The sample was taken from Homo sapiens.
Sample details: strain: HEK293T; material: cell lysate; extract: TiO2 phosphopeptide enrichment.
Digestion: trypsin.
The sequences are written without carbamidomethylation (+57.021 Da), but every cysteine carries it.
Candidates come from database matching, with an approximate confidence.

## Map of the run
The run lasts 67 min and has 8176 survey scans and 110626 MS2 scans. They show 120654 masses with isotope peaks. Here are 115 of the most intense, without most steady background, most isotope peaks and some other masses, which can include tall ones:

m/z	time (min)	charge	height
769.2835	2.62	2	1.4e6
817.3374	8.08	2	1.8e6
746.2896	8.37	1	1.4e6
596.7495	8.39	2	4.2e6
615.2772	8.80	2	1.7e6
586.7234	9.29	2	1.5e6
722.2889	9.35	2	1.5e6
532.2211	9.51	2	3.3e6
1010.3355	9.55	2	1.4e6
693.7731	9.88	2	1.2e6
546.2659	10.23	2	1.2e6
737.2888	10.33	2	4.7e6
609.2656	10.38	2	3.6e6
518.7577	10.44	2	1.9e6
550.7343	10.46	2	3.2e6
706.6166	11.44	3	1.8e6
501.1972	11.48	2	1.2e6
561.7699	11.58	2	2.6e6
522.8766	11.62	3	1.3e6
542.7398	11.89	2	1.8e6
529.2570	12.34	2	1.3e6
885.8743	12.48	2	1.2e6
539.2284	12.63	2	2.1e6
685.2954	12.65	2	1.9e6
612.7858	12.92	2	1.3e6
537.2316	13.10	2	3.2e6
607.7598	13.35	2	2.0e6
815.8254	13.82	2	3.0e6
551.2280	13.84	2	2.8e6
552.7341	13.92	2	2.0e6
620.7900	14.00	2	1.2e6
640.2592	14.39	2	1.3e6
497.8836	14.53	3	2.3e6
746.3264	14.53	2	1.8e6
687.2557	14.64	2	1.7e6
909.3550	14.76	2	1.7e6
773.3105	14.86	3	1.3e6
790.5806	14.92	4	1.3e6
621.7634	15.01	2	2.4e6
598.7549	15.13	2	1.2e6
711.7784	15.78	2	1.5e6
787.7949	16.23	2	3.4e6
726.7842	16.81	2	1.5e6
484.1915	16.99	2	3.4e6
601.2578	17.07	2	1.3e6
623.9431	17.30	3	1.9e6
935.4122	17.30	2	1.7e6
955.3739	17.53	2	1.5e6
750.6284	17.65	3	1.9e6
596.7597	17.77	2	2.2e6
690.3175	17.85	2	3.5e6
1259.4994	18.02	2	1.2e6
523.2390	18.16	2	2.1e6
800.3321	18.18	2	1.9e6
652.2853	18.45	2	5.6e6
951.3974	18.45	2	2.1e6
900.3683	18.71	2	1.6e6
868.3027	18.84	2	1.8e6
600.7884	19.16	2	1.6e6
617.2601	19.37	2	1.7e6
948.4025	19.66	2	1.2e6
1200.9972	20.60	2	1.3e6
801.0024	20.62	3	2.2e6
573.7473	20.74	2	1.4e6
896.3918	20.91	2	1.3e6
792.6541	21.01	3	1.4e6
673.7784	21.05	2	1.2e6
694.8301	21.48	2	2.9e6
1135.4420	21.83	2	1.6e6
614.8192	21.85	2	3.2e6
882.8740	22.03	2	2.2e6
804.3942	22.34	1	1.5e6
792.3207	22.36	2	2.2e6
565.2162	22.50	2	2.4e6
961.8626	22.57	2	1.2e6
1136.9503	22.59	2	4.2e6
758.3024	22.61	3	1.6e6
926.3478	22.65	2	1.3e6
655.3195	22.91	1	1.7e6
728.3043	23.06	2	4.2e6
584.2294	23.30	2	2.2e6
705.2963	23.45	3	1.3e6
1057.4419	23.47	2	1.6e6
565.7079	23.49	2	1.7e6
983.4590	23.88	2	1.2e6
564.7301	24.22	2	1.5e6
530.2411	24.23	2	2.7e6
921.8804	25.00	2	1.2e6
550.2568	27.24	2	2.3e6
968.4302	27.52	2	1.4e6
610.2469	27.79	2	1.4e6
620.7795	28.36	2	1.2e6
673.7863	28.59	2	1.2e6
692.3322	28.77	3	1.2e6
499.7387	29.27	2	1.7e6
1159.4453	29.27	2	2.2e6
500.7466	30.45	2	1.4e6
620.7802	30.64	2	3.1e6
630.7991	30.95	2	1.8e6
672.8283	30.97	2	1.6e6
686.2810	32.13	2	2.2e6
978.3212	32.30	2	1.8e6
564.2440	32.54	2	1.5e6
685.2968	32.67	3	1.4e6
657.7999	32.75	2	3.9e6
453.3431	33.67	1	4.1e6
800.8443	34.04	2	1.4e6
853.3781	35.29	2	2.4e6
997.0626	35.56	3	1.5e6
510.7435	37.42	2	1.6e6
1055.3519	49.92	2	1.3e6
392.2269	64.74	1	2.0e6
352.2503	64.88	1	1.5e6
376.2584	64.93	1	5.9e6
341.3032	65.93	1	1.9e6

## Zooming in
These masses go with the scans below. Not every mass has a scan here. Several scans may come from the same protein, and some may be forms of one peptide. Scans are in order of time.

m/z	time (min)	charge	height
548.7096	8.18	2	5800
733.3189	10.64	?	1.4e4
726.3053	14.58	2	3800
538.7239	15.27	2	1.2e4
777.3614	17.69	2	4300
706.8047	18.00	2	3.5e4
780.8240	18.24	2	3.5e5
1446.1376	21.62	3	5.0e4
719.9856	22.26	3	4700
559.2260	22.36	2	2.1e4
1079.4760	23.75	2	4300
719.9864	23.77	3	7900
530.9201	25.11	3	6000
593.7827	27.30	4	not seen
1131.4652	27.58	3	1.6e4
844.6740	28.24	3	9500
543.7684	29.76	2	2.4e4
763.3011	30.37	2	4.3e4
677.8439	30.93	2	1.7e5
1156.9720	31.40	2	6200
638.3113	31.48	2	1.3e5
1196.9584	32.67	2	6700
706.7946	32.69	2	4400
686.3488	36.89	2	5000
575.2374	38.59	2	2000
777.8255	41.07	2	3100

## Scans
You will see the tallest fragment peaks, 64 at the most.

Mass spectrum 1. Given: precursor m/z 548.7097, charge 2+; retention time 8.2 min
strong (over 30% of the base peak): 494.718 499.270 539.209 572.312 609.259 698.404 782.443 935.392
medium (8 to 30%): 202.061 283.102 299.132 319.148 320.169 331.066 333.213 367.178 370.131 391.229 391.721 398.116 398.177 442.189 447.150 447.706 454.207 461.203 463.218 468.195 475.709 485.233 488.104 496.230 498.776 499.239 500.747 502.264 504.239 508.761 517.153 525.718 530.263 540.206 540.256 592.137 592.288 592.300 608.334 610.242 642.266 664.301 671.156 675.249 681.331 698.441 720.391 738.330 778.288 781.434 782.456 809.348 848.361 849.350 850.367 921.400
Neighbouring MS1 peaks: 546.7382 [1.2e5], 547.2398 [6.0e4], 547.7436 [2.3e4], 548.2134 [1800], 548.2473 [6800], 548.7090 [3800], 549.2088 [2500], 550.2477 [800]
Assigned peaks: none
Interpretation: no peptide assigned

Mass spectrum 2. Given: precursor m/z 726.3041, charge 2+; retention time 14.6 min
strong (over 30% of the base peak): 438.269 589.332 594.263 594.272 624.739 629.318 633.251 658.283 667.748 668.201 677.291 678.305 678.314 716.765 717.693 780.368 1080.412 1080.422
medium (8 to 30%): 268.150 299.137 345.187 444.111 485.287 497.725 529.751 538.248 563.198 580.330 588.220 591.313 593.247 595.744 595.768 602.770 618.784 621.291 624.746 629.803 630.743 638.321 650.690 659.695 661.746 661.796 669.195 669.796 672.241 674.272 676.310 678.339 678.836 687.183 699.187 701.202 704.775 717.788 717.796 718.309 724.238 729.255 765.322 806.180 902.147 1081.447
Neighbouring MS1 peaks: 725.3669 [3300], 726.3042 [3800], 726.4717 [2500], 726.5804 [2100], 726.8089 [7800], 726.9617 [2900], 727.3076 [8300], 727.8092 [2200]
Assigned peaks:
  594.263 y5+
  780.368 y7+
  1080.422 y9+
  633.251 y11++
  672.241 b6+
  345.187 y3-CH4SO+
  676.310 y6-NH3+
  595.744 y10-H2O++
  624.739 y11-NH3++
  674.272 y12-NH3++
  717.788 precursor-NH3++
Interpretation: SVGQGY[+79.9663]SVGQSM[+15.9949]R
Certainty: fairly high
Also possible: none in contention
Source protein: Activity-dependent neuroprotector homeobox protein (ADNP, Q9H2P0)

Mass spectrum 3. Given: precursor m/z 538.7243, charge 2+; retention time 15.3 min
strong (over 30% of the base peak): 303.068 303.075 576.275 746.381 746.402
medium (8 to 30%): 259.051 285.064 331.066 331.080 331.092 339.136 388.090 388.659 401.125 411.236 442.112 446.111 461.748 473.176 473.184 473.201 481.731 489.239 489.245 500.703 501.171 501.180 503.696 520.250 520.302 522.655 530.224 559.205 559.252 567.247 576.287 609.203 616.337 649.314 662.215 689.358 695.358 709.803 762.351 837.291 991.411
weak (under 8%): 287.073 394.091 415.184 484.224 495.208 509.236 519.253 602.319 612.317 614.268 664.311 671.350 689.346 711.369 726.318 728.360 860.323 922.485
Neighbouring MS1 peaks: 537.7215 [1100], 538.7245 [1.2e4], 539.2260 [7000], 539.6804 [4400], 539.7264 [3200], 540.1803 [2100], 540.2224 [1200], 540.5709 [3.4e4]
Assigned peaks:
  519.253 y4+
  576.275 y5+
  689.358 y6+
  746.381 y7+
  495.208 y8++
  331.066 b2+
  388.090 b3+
  501.171 b4+
  559.252 y5-NH3+
  671.350 y6-H2O+
  728.360 y7-H2O+
  303.075 a2+
  473.176 a4+
Interpretation: SY[+79.9663]GLGSEQR
Certainty: high
Also possible: none in contention
Source protein: Activity-dependent neuroprotector homeobox protein (ADNP, Q9H2P0)

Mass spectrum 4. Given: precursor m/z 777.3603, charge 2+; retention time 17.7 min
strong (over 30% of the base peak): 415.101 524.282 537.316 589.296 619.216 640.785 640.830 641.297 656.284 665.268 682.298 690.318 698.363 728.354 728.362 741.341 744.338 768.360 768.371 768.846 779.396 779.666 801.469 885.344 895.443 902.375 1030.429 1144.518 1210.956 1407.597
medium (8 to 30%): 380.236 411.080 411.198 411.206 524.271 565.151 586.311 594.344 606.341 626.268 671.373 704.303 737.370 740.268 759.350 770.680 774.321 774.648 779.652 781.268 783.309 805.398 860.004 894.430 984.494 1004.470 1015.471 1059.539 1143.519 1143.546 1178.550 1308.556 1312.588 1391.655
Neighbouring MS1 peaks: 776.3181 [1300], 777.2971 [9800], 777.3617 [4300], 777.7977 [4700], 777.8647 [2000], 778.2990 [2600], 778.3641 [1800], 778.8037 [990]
Assigned peaks:
  774.321 y6+
  902.375 y7+
  1030.429 y8+
  1143.519 y9+
  640.785 y10++
  690.318 y11++
  411.198 b4+
  524.282 b5+
  894.430 b8+
  626.268 b10++
  1308.556 b11+
  1407.597 b12+
  704.303 b12++
  885.344 y7-NH3+
  728.362 precursor-H3PO4++
  768.360 precursor-H2O++
  768.846 precursor-NH3++
  415.101 int(NY[+79.9663]G)
Interpretation: SSVHLQQNNY[+79.9663]GVK
Certainty: high
Also possible: none in contention
Source protein: Activity-dependent neuroprotector homeobox protein (ADNP, Q9H2P0)

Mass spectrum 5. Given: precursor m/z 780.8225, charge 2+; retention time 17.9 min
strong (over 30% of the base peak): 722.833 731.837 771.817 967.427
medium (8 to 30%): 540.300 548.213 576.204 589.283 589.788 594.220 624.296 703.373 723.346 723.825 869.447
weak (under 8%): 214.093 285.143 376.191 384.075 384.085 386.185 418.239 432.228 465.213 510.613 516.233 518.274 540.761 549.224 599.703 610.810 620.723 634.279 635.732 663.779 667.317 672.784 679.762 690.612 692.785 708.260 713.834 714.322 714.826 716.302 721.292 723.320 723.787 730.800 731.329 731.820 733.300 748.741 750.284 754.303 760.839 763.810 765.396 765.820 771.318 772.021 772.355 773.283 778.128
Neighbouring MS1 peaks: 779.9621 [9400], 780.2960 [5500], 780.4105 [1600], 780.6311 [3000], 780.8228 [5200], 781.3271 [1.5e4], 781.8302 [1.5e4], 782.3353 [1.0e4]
Assigned peaks:
  418.239 y3+
  703.373 y6+
  967.427 y8+
  540.761 y9++
  589.283 y10++
  672.784 y11++
  716.302 y12++
  384.085 b3+
  594.220 b5+
  869.447 y8-H3PO4+
  540.300 y10-H3PO4++
  663.779 y11-H2O++
  667.317 y12-H3PO4++
  576.204 b5-H2O+
  731.837 precursor-H3PO4++
  771.817 precursor-H2O++
Interpretation: ESS[+79.9663]PIPS[+79.9663]PTSDRK
Certainty: fairly high
Also possible: ES[+79.9663]SPIPS[+79.9663]PTSDRK (very low)
Localization is not certain.
Source protein: Spectrin beta chain, non-erythrocytic 1 (SPTBN1, Q01082)

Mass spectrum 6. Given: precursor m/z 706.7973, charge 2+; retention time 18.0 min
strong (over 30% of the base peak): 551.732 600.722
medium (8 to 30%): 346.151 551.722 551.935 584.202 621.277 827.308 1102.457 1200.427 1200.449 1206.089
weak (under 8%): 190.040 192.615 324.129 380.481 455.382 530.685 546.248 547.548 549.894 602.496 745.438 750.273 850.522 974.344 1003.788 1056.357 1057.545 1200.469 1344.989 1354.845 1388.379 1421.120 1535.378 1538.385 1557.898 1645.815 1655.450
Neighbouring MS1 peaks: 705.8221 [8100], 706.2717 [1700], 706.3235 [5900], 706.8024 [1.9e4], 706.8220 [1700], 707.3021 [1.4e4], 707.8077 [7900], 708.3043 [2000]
Assigned peaks:
  621.277 y5+
  974.344 y8+
  1200.427 y10+
  600.722 y10++
  1102.457 y10-H3PO4+
  551.732 y10-H3PO4++
Interpretation: VIPEDAS[+79.9663]ESEEK
Certainty: medium
Also possible: VIPEDASES[+79.9663]EEK (very low)
Localization is not certain.
Source protein: Activity-dependent neuroprotector homeobox protein (ADNP, Q9H2P0)

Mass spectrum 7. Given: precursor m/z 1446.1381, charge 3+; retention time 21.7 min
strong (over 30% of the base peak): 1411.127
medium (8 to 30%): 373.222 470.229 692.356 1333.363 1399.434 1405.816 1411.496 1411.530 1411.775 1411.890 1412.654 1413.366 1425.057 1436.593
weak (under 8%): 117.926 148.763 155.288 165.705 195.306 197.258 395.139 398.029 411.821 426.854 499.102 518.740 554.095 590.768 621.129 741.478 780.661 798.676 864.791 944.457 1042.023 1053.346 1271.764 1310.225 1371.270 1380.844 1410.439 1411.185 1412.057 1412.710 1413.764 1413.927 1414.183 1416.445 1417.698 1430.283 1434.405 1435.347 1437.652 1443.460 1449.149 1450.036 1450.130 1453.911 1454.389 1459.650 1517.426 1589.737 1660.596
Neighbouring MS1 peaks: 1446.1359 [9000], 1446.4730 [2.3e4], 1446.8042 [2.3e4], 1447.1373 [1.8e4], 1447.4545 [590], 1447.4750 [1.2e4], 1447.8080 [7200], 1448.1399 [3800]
Assigned peaks: none
Interpretation: no reliable match

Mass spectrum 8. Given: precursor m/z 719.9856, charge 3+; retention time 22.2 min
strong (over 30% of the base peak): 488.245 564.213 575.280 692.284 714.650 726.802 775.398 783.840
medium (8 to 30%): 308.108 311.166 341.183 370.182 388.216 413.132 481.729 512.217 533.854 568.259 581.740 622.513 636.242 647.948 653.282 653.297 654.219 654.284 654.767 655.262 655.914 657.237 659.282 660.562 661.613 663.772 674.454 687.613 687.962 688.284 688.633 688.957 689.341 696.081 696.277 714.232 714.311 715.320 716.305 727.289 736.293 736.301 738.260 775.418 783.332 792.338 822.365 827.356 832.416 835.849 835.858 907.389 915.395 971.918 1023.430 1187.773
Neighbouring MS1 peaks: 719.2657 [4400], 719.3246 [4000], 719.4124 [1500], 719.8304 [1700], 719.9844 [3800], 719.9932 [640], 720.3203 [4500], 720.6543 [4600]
Assigned peaks:
  488.245 y4+
  575.280 y5+
  775.398 y7+
  832.416 y8+
  568.259 y11++
  915.395 y17++
  653.282 y18+++
  1023.430 b9+
  512.217 b9++
  663.772 b12++
  692.284 b13++
  792.338 b15++
  835.858 b16++
  311.166 b3-H2O+
  654.767 b12-H2O++
  655.262 b12-NH3++
  726.802 b14-H2O++
  727.289 b14-NH3++
  783.332 b15-H2O++
  783.840 b15-NH3++
  827.356 b16-NH3++
  714.311 precursor-NH3+++
Interpretation: LSQSVY[+79.9663]HGASSEGSLSPDTR
Certainty: fairly high
Also possible: none in contention
Source protein: Actin-binding protein WASF3 (WASF3, Q9UPY6)

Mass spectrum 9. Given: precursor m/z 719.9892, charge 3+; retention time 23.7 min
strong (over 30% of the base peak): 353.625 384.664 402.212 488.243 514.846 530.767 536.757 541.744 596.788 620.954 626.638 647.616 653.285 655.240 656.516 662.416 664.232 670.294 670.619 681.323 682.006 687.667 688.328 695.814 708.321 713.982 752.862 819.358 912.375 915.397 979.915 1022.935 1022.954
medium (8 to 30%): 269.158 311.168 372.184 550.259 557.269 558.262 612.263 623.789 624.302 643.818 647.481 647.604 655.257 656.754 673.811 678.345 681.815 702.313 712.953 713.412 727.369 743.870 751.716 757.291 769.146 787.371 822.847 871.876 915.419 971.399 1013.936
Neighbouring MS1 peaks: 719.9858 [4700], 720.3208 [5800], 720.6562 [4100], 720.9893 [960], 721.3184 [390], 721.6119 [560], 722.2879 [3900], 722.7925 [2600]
Same precursor as scan 8. A modification may sit on another residue here, which would move the fragments between the two sites. Shared peaks include that scan's y4+, y17++ and y18+++.
Assigned peaks:
  488.243 y4+
  655.240 y5+
  384.664 y6++
  912.375 y8+
  871.876 y16++
  915.397 y17++
  653.285 y18+++
  1022.935 y19++
  678.345 b6+
  623.789 b12++
  695.814 b14++
  557.269 y5-H3PO4+
  1013.936 y19-H2O++
  311.168 b3-H2O+
  550.259 b11-H2O++
  713.982 precursor-H2O+++
Interpretation: LSQSVYHGASSEGSLS[+79.9663]PDTR
Certainty: fairly high
Also possible: none in contention
Source protein: Actin-binding protein WASF3 (WASF3, Q9UPY6)

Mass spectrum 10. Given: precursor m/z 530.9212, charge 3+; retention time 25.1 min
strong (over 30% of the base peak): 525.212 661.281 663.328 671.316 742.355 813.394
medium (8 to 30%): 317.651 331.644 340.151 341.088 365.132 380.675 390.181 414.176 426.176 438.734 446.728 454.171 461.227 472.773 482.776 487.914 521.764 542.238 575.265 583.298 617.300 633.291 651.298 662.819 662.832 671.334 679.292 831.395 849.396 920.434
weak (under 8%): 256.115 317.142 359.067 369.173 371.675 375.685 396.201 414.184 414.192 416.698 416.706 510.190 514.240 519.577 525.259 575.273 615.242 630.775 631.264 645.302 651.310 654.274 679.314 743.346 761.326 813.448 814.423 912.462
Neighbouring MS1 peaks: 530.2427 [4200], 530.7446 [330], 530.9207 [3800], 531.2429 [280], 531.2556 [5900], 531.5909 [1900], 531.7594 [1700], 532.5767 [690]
Assigned peaks:
  671.316 y5+
  742.355 y6+
  371.675 y6++
  813.394 y7+
  912.462 y8+
  525.259 y9++
  662.832 y11++
  414.176 b3+
  542.238 b4+
  679.292 b5+
  340.151 b5++
  849.396 b7+
  920.434 b8+
  630.775 b10++
  525.212 b4-NH3+
  661.281 b5-H2O+
  761.326 b6-NH3+
  380.675 b6-H2O++
  831.395 b7-H2O+
  416.698 b7-NH3++
  514.240 a4+
  651.298 a5+
  341.088 int(PY[+79.9663])
  454.171 int(PY[+79.9663]I)
Interpretation: EHFQHVAAPY[+79.9663]IAK
Certainty: high
Also possible: none in contention
Source protein: Activity-dependent neuroprotector homeobox protein (ADNP, Q9H2P0)

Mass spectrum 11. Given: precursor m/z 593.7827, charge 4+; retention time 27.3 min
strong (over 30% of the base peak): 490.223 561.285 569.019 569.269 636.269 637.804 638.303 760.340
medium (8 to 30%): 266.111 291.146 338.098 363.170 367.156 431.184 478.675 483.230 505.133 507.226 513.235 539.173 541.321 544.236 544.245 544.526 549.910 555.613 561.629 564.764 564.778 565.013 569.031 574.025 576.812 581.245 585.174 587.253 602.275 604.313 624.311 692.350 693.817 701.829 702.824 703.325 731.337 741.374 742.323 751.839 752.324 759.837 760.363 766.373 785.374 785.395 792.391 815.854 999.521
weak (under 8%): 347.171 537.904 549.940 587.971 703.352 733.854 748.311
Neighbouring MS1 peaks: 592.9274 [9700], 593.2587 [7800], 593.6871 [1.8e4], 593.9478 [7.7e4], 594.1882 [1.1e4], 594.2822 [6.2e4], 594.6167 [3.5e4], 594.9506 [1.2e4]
Assigned peaks: none
Interpretation: unassigned

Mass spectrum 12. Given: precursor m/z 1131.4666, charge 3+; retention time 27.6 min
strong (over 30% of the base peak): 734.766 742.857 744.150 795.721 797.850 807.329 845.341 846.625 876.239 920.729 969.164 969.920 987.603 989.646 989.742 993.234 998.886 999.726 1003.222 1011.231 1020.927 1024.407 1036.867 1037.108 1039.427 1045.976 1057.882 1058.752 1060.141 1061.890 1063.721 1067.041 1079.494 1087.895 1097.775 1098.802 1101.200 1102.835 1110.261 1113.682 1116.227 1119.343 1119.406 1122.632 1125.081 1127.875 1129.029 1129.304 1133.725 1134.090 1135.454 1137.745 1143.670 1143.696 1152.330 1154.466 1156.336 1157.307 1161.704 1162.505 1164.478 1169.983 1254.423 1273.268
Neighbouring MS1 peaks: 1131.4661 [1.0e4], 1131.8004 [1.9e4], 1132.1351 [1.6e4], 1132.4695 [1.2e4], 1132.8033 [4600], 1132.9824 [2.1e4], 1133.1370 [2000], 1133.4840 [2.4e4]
Assigned peaks: none
Interpretation: no confident match

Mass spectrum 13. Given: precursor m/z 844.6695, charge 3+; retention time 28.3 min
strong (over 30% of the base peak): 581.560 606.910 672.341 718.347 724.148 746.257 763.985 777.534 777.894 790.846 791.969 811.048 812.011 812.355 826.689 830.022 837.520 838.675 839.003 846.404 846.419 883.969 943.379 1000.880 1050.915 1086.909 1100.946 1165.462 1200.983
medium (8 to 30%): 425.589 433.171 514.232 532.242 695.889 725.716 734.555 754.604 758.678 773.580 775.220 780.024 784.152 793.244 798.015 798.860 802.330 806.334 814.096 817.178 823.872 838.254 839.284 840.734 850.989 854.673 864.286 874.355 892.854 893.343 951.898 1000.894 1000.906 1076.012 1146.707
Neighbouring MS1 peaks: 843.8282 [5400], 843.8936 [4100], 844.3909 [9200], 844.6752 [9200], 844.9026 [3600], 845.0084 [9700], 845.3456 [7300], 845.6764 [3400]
Assigned peaks:
  892.854 y15++
  943.379 y16++
  1000.894 y17++
  1100.946 y19++
  1165.462 y20++
  1200.983 y21++
  433.171 b4+
  532.242 b5+
  951.898 y17-H3PO4++
  514.232 b5-H2O+
  812.011 precursor-H3PO4+++
  838.675 precursor-H2O+++
  839.003 precursor-NH3+++
Interpretation: MAETVDTSEMVNGATEQRTS[+79.9663]S[+79.9663]K
Certainty: very low
Also possible: MAETVDTSEMVNGAT[+79.9663]EQRTS[+79.9663]SK (very low); MAETVDTSEMVNGAT[+79.9663]EQRTSS[+79.9663]K (very low); MAETVDTSEMVNGATEQRT[+79.9663]S[+79.9663]SK (very low)
Localization is not certain.
Source protein: Spectrin beta chain, non-erythrocytic 1 (SPTBN1, Q01082), if the peptide is right

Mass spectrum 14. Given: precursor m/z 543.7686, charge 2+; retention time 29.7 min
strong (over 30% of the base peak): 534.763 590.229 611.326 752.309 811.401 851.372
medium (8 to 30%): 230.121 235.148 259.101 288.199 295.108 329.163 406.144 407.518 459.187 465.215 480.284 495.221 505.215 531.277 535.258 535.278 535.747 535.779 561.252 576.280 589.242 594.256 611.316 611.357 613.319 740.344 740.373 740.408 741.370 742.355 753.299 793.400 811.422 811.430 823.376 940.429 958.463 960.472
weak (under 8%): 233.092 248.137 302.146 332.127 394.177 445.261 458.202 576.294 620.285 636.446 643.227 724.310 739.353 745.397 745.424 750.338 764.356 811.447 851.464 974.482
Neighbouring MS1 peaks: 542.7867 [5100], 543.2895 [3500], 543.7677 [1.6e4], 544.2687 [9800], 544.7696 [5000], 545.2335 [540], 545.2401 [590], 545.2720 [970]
Assigned peaks:
  480.284 y4+
  611.326 y5+
  740.373 y6+
  811.401 y7+
  958.463 y8+
  940.429 b8+
  793.400 y7-H2O+
  329.163 b3-H2O+
  458.202 b4-H2O+
  459.187 b4-NH3+
  589.242 b5-H2O+
  590.229 b5-NH3+
  752.309 b6-H2O+
  753.299 b6-NH3+
  851.372 b7-H2O+
  248.137 a2+
  534.763 precursor-H2O++
  535.258 precursor-NH3++
  332.127 int(AEM)
Interpretation: QFAEMYVAK
Certainty: high
Also possible: none in contention
Source protein: Elongation factor 2 (EEF2, P13639)

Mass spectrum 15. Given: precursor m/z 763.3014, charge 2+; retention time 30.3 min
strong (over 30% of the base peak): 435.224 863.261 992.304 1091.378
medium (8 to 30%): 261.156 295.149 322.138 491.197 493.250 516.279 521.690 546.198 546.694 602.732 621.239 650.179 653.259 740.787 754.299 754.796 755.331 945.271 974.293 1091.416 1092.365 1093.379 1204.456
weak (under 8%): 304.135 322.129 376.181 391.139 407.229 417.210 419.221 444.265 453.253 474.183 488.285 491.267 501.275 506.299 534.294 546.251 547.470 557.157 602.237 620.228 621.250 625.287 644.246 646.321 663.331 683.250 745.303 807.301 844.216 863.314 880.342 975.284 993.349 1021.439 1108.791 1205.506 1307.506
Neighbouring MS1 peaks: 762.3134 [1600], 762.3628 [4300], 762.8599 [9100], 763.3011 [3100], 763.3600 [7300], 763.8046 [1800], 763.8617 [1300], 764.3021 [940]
Assigned peaks:
  491.197 y3+
  620.228 y4+
  863.261 y5+
  992.304 y6+
  1091.378 y7+
  546.198 y7++
  1204.456 y8+
  602.732 y8++
  653.259 y9++
  322.138 b3+
  435.224 b4+
  534.294 b5+
  663.331 b6+
  974.293 y6-H2O+
  975.284 y6-NH3+
  644.246 y9-H2O++
  417.210 b4-H2O+
  516.279 b5-H2O+
  407.229 a4+
  506.299 a5+
  754.299 precursor-H2O++
  754.796 precursor-NH3++
Interpretation: GYTLVEY[+79.9663]ETY[+79.9663]K
Certainty: high
Also possible: none in contention
Source protein: RNA-binding protein 8A (RBM8A, Q9Y5S9)

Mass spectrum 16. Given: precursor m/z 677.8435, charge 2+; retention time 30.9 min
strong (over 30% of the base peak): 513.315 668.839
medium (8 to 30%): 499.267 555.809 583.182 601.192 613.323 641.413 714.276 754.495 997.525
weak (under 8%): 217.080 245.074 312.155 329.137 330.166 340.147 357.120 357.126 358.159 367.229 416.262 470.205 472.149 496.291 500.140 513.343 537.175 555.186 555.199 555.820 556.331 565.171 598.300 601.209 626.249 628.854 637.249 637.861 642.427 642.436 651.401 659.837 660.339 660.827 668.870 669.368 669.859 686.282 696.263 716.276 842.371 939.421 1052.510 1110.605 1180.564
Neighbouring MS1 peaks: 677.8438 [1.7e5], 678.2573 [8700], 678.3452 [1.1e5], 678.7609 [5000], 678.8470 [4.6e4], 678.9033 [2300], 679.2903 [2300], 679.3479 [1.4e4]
Assigned peaks:
  416.262 y3+
  513.315 y4+
  641.413 y5+
  754.495 y6+
  997.525 y7+
  499.267 y7++
  1110.605 y8+
  555.809 y8++
  613.323 y9++
  245.074 b2+
  358.159 b3+
  601.192 b4+
  714.276 b5+
  842.371 b6+
  939.421 b7+
  1052.510 b8+
  1180.564 b9+
  496.291 y4-NH3+
  340.147 b3-H2O+
  583.182 b4-H2O+
  696.263 b5-H2O+
  217.080 a2+
  330.166 a3+
  686.282 a5+
  628.854 precursor-H3PO4++
  668.839 precursor-H2O++
  357.120 int(LY[+79.9663])
  470.205 int(LY[+79.9663]L)
  472.149 int(DLY[+79.9663])
  598.300 int(LY[+79.9663]LK)
Interpretation: EDLY[+79.9663]LKPIQR
Certainty: high
Also possible: none in contention
Source protein: Elongation factor 2 (EEF2, P13639)

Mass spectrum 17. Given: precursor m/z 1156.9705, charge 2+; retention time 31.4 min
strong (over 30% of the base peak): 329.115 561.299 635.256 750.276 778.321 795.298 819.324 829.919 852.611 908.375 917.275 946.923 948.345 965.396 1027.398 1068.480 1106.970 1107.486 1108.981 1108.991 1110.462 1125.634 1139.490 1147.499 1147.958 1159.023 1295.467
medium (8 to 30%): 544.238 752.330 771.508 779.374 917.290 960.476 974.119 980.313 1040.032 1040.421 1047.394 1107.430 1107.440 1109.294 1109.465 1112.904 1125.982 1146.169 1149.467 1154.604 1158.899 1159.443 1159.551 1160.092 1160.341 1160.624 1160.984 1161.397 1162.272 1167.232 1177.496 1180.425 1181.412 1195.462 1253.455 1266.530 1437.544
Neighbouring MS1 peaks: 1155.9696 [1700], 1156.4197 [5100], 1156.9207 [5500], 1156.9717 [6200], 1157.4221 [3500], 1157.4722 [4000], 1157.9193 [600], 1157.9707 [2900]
Assigned peaks:
  561.299 y4+
  750.276 b6+
  1180.425 b10+
  1295.467 b11+
  1147.958 precursor-H2O++
Interpretation: LM[+15.9949]HNAS[+79.9663]DSEVDQDDVVEWK
Certainty: low
Also possible: LM[+15.9949]HNASDS[+79.9663]EVDQDDVVEWK (very low)
Localization is not certain.
Source protein: Activity-dependent neuroprotector homeobox protein (ADNP, Q9H2P0), if the peptide is right

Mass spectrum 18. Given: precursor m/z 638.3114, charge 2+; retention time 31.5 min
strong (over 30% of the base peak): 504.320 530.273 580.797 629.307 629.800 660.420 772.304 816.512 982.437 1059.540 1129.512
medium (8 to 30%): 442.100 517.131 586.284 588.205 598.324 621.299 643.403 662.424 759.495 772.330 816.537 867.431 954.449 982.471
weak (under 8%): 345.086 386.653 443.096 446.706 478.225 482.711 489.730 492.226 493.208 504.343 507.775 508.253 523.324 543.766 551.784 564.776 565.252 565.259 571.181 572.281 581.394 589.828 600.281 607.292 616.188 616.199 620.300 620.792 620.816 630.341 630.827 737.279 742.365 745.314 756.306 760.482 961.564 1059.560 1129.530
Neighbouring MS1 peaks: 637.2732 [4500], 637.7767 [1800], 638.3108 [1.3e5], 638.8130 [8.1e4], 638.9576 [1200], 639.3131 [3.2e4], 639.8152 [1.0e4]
Assigned peaks:
  504.320 y4+
  660.420 y5+
  759.495 y6+
  816.512 y7+
  1059.540 y8+
  530.273 y8++
  580.797 y9++
  517.131 b4+
  616.199 b5+
  772.304 b6+
  386.653 b6++
  982.437 b8+
  1129.512 b9+
  565.259 b9++
  643.403 y5-NH3+
  572.281 y9-NH3++
  442.100 b3-H2O+
  482.711 b8-H2O++
  588.205 a5+
  954.449 a8+
  629.307 precursor-H2O++
  629.800 precursor-NH3++
  345.086 int(TY[+79.9663])
Interpretation: DTY[+79.9663]GVRPLFK
Certainty: high
Also possible: none in contention
Source protein: Asparagine synthetase [glutamine-hydrolyzing] (ASNS, P08243)

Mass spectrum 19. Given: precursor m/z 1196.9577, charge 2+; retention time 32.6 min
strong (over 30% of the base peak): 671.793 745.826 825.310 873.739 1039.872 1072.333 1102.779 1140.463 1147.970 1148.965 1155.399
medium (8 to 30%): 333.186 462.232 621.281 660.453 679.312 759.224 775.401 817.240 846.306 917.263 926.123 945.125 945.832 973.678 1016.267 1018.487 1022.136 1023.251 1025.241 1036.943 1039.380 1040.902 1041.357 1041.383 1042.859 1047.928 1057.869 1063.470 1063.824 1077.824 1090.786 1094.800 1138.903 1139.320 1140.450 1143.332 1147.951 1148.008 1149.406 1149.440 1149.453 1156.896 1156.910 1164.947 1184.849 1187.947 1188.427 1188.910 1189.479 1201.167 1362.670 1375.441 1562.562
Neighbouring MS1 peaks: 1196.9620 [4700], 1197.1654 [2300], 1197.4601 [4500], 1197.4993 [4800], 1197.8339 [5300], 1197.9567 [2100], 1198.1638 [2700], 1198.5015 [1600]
Assigned peaks:
  333.186 y2+
  462.232 y3+
  775.401 y6+
  1018.487 y8+
  1375.441 b11+
  1143.332 b9-H2O+
  1147.970 precursor-H3PO4++
  1187.947 precursor-H2O++
  1188.427 precursor-NH3++
Interpretation: LM[+15.9949]HNAS[+79.9663]DS[+79.9663]EVDQDDVVEWK
Certainty: low
Also possible: none in contention
Source protein: Activity-dependent neuroprotector homeobox protein (ADNP, Q9H2P0), if the peptide is right

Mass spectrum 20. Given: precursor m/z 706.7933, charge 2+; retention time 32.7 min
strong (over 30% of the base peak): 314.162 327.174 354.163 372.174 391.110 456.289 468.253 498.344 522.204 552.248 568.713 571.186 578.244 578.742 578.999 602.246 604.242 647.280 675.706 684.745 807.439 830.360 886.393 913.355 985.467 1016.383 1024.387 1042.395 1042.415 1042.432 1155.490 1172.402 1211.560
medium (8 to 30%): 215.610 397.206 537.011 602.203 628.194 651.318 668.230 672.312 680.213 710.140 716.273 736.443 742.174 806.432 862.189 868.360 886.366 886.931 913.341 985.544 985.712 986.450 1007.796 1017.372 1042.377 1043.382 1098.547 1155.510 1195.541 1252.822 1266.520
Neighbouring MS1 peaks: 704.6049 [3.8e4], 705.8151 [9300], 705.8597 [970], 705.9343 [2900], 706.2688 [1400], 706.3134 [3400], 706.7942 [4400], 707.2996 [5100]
Assigned peaks:
  397.206 y3+
  468.253 y4+
  913.355 y7+
  1042.395 y8+
  1155.490 y9+
  578.244 y9++
  1016.383 b9+
  1024.387 y8-H2O+
  1266.520 y10-H2O+
Interpretation: GAEIEY[+79.9663]AMAYSK
Certainty: fairly high
Also possible: none in contention
Source protein: Myeloid-derived growth factor (MYDGF, Q969H8)

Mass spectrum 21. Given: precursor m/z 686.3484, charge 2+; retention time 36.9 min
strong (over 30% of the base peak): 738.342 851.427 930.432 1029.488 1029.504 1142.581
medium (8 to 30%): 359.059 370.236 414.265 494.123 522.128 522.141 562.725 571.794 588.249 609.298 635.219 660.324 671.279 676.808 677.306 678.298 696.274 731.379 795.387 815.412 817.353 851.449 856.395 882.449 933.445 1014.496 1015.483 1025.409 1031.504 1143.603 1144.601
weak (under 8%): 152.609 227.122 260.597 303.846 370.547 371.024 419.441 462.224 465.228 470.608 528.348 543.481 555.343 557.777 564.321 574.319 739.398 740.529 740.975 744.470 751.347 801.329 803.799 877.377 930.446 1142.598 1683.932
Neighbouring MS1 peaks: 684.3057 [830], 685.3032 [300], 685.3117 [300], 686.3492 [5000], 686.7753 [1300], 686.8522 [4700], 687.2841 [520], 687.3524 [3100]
Assigned peaks:
  574.319 y5+
  817.353 y6+
  930.432 y7+
  1029.504 y8+
  1142.581 y9+
  571.794 y9++
  555.343 b5+
Interpretation: TQLVLY[+79.9663]ENALK
Certainty: high
Also possible: none in contention
Source protein: FH1/FH2 domain-containing protein 1 (FHOD1, Q9Y613)

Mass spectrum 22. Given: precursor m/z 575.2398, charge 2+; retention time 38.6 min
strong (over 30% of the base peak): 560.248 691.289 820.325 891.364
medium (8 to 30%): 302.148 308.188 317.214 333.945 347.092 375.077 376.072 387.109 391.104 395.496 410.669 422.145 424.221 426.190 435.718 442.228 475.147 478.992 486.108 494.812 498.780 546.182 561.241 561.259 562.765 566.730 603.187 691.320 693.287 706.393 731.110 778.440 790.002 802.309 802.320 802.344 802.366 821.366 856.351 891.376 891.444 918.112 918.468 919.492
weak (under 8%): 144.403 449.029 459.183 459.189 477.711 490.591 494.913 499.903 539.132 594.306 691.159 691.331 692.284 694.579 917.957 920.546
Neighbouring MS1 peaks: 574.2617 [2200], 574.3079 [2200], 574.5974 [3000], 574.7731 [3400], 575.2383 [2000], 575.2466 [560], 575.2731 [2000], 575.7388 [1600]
Assigned peaks:
  317.214 y3+
  560.248 y4+
  691.289 y5+
  820.325 y6+
  410.669 y6++
  891.364 y7+
  459.189 b4+
  802.320 y6-H2O+
  302.148 a3+
  566.730 precursor-NH3++
  603.187 int(EMY[+79.9663]V)
Interpretation: [-17.0265]-QFAEMY[+79.9663]VAK
Certainty: high
Also possible: none in contention
Source protein: Elongation factor 2 (EEF2, P13639)

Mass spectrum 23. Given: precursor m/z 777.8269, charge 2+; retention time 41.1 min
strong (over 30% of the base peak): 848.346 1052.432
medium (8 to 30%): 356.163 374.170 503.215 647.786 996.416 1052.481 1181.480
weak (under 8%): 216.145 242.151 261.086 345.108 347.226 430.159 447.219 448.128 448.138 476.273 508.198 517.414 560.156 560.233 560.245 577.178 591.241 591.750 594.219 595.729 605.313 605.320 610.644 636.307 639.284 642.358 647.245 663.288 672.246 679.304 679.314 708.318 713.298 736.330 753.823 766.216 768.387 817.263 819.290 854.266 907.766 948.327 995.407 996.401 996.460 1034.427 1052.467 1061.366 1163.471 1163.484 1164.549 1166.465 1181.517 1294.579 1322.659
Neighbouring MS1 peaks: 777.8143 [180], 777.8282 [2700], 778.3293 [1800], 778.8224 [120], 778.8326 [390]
Assigned peaks:
  347.226 y3+
  476.273 y4+
  605.313 y5+
  848.346 y6+
  995.407 y7+
  1052.432 y8+
  1181.480 y9+
  591.241 y9++
  1294.579 y10+
  647.786 y10++
  713.298 y11++
  261.086 b2+
  374.170 b3+
  503.215 b4+
  560.233 b5+
  1034.427 y8-H2O+
  1163.471 y9-H2O+
  356.163 b3-H2O+
  1061.366 b8-H2O+
  448.128 int(GFY[+79.9663])
Interpretation: EMLEGFY[+79.9663]EEISK
Certainty: high
Also possible: none in contention
Source protein: FH1/FH2 domain-containing protein 1 (FHOD1, Q9Y613)

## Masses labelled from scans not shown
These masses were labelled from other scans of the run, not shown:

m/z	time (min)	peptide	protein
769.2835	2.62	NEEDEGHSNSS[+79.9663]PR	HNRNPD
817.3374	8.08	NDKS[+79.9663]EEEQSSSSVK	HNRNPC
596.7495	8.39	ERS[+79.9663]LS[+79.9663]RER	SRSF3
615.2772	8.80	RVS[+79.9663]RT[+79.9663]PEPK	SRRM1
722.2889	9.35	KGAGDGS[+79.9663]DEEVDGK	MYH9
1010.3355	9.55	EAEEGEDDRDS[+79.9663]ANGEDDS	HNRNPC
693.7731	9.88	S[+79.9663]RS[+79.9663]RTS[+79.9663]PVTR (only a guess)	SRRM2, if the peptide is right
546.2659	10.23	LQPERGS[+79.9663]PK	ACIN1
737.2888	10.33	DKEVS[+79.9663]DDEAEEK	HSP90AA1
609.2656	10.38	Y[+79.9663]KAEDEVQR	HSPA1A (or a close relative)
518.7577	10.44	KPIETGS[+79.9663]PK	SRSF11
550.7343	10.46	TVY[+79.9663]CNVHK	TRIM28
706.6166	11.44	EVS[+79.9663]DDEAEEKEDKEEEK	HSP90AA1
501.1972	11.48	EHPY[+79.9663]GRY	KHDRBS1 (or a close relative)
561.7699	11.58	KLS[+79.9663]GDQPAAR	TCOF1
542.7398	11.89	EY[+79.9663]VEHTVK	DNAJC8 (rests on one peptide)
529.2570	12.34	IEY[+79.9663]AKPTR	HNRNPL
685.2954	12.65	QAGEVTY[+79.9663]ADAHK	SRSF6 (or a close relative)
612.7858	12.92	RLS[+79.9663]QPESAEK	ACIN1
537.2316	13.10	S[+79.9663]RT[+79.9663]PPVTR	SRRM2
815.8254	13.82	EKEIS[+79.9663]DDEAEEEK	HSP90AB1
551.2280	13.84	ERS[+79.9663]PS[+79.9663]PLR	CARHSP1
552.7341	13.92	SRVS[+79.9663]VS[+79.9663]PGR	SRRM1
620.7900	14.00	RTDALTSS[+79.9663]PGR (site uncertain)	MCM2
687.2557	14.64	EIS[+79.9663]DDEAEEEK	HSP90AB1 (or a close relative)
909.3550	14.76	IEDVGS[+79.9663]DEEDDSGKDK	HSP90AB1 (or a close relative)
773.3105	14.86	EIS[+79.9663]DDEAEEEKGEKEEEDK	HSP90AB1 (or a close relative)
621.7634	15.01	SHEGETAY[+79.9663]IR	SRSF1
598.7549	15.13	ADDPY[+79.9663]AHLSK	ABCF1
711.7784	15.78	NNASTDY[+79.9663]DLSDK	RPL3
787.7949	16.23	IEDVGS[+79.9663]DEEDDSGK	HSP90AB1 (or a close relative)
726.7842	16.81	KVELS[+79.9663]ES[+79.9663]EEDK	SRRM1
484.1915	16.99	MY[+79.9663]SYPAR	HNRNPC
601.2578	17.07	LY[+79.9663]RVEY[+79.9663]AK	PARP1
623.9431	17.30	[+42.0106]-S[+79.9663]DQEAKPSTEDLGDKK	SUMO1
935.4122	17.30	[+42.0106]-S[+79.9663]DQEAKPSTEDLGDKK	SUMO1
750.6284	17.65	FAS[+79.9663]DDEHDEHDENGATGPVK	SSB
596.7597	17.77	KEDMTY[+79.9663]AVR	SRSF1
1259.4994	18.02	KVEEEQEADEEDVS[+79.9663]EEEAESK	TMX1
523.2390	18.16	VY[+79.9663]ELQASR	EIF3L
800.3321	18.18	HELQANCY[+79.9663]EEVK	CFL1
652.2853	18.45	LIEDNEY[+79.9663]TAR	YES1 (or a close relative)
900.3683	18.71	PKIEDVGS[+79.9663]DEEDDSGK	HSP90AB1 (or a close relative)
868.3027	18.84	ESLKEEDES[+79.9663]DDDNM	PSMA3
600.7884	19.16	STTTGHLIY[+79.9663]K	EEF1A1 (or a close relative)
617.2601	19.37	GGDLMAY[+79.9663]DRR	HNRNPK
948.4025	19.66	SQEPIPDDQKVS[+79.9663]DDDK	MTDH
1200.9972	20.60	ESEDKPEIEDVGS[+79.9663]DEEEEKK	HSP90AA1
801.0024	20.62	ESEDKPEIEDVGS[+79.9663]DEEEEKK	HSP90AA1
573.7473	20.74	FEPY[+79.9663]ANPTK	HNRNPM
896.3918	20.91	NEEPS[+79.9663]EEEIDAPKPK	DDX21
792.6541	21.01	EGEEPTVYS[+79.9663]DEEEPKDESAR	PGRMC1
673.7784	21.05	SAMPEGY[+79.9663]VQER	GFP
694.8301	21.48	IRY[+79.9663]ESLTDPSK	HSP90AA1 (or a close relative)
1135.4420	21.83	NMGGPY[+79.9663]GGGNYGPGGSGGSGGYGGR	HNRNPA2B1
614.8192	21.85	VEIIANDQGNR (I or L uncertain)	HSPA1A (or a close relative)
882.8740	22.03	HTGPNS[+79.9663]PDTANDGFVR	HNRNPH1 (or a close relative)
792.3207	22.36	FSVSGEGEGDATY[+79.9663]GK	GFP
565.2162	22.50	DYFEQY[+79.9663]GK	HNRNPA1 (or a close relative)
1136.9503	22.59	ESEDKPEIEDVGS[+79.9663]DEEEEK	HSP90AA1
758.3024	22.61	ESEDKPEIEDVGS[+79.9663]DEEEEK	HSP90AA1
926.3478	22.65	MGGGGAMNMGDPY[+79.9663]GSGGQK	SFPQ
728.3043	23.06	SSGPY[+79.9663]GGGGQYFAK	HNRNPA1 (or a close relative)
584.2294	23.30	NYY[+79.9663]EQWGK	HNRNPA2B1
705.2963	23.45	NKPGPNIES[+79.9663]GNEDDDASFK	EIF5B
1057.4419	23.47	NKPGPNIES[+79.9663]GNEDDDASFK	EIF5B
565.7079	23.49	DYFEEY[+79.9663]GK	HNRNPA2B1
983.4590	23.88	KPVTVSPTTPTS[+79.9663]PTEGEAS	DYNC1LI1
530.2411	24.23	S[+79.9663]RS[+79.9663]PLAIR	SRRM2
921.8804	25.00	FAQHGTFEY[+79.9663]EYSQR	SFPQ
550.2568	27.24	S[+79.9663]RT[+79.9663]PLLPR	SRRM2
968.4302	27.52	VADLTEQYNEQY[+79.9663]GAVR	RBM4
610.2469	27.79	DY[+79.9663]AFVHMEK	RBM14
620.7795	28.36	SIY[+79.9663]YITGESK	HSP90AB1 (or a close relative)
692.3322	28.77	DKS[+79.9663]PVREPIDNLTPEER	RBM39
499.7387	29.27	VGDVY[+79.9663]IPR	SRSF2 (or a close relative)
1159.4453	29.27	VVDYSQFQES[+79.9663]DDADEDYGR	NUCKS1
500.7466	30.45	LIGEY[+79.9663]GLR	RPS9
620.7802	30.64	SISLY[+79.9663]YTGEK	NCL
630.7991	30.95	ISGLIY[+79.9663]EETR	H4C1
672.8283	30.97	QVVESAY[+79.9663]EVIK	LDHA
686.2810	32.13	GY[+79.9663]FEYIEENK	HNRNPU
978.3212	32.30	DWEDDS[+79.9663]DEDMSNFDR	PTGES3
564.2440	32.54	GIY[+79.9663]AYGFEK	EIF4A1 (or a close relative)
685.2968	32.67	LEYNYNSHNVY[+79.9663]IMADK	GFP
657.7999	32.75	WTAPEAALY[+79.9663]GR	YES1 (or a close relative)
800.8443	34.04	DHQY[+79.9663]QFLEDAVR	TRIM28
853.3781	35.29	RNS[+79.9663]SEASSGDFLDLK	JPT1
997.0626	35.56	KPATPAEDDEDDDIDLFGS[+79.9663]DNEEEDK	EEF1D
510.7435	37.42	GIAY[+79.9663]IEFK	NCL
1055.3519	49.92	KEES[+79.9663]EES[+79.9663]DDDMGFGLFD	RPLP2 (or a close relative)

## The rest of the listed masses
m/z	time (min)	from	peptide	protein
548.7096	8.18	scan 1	not assigned	-
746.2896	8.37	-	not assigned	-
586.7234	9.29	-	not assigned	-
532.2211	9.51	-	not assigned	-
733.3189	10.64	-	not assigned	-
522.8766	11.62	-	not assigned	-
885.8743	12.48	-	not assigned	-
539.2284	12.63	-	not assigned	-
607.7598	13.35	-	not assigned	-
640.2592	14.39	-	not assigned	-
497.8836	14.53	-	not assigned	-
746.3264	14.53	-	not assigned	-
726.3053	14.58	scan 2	SVGQGY[+79.9663]SVGQSM[+15.9949]R	ADNP
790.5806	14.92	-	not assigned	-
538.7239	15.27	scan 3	SY[+79.9663]GLGSEQR	ADNP
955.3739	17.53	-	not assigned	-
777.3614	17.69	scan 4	SSVHLQQNNY[+79.9663]GVK	ADNP
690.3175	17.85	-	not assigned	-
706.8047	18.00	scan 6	VIPEDAS[+79.9663]ESEEK (site uncertain)	ADNP
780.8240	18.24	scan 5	ESS[+79.9663]PIPS[+79.9663]PTSDRK (site uncertain)	SPTBN1
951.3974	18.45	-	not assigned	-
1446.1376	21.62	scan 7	not assigned	-
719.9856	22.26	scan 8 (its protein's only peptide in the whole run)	LSQSVY[+79.9663]HGASSEGSLSPDTR	WASF3 (rests on one peptide)
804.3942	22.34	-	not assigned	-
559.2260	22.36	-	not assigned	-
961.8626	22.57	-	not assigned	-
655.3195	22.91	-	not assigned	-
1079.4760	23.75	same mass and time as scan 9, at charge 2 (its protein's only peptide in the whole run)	LSQSVYHGASSEGSLS[+79.9663]PDTR	WASF3 (rests on one peptide)
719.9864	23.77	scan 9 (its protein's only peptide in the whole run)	LSQSVYHGASSEGSLS[+79.9663]PDTR	WASF3 (rests on one peptide)
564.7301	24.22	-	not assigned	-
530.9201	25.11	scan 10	EHFQHVAAPY[+79.9663]IAK	ADNP
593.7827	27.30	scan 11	not assigned	-
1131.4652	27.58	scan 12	not assigned	-
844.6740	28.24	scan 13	MAETVDTSEMVNGATEQRTS[+79.9663]S[+79.9663]K (only a guess)	SPTBN1, if the peptide is right
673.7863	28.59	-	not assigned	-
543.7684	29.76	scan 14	QFAEMYVAK	EEF2
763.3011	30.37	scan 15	GYTLVEY[+79.9663]ETY[+79.9663]K	RBM8A
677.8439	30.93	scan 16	EDLY[+79.9663]LKPIQR	EEF2
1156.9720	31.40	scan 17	LM[+15.9949]HNAS[+79.9663]DSEVDQDDVVEWK (only a guess)	ADNP, if the peptide is right
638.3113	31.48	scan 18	DTY[+79.9663]GVRPLFK	ASNS
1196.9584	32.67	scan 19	LM[+15.9949]HNAS[+79.9663]DS[+79.9663]EVDQDDVVEWK (uncertain)	ADNP, if the peptide is right
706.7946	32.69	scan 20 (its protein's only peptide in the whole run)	GAEIEY[+79.9663]AMAYSK	MYDGF (rests on one peptide)
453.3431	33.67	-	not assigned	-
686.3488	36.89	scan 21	TQLVLY[+79.9663]ENALK	FHOD1
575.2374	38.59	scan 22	[-17.0265]-QFAEMY[+79.9663]VAK	EEF2
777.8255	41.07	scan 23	EMLEGFY[+79.9663]EEISK	FHOD1
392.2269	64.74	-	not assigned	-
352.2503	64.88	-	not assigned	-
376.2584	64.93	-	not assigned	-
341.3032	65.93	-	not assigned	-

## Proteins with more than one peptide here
- Scans 2, 3, 4, 6 and 10: 5 peptides of Activity-dependent neuroprotector homeobox protein (ADNP, Q9H2P0). These scans cover residues 187-199, 323-348, 377-385 and 915-926 of its 1102 residues. Scans 17 and 19 may belong here too.
- Scans 14, 16 and 22: 2 peptides of Elongation factor 2 (EEF2, P13639). These scans cover residues 227-235 and 440-449 of its 858 residues.
- Scans 21 and 23: 2 peptides of FH1/FH2 domain-containing protein 1 (FHOD1, Q9Y613). These scans cover residues 93-104 and 325-335 of its 1164 residues.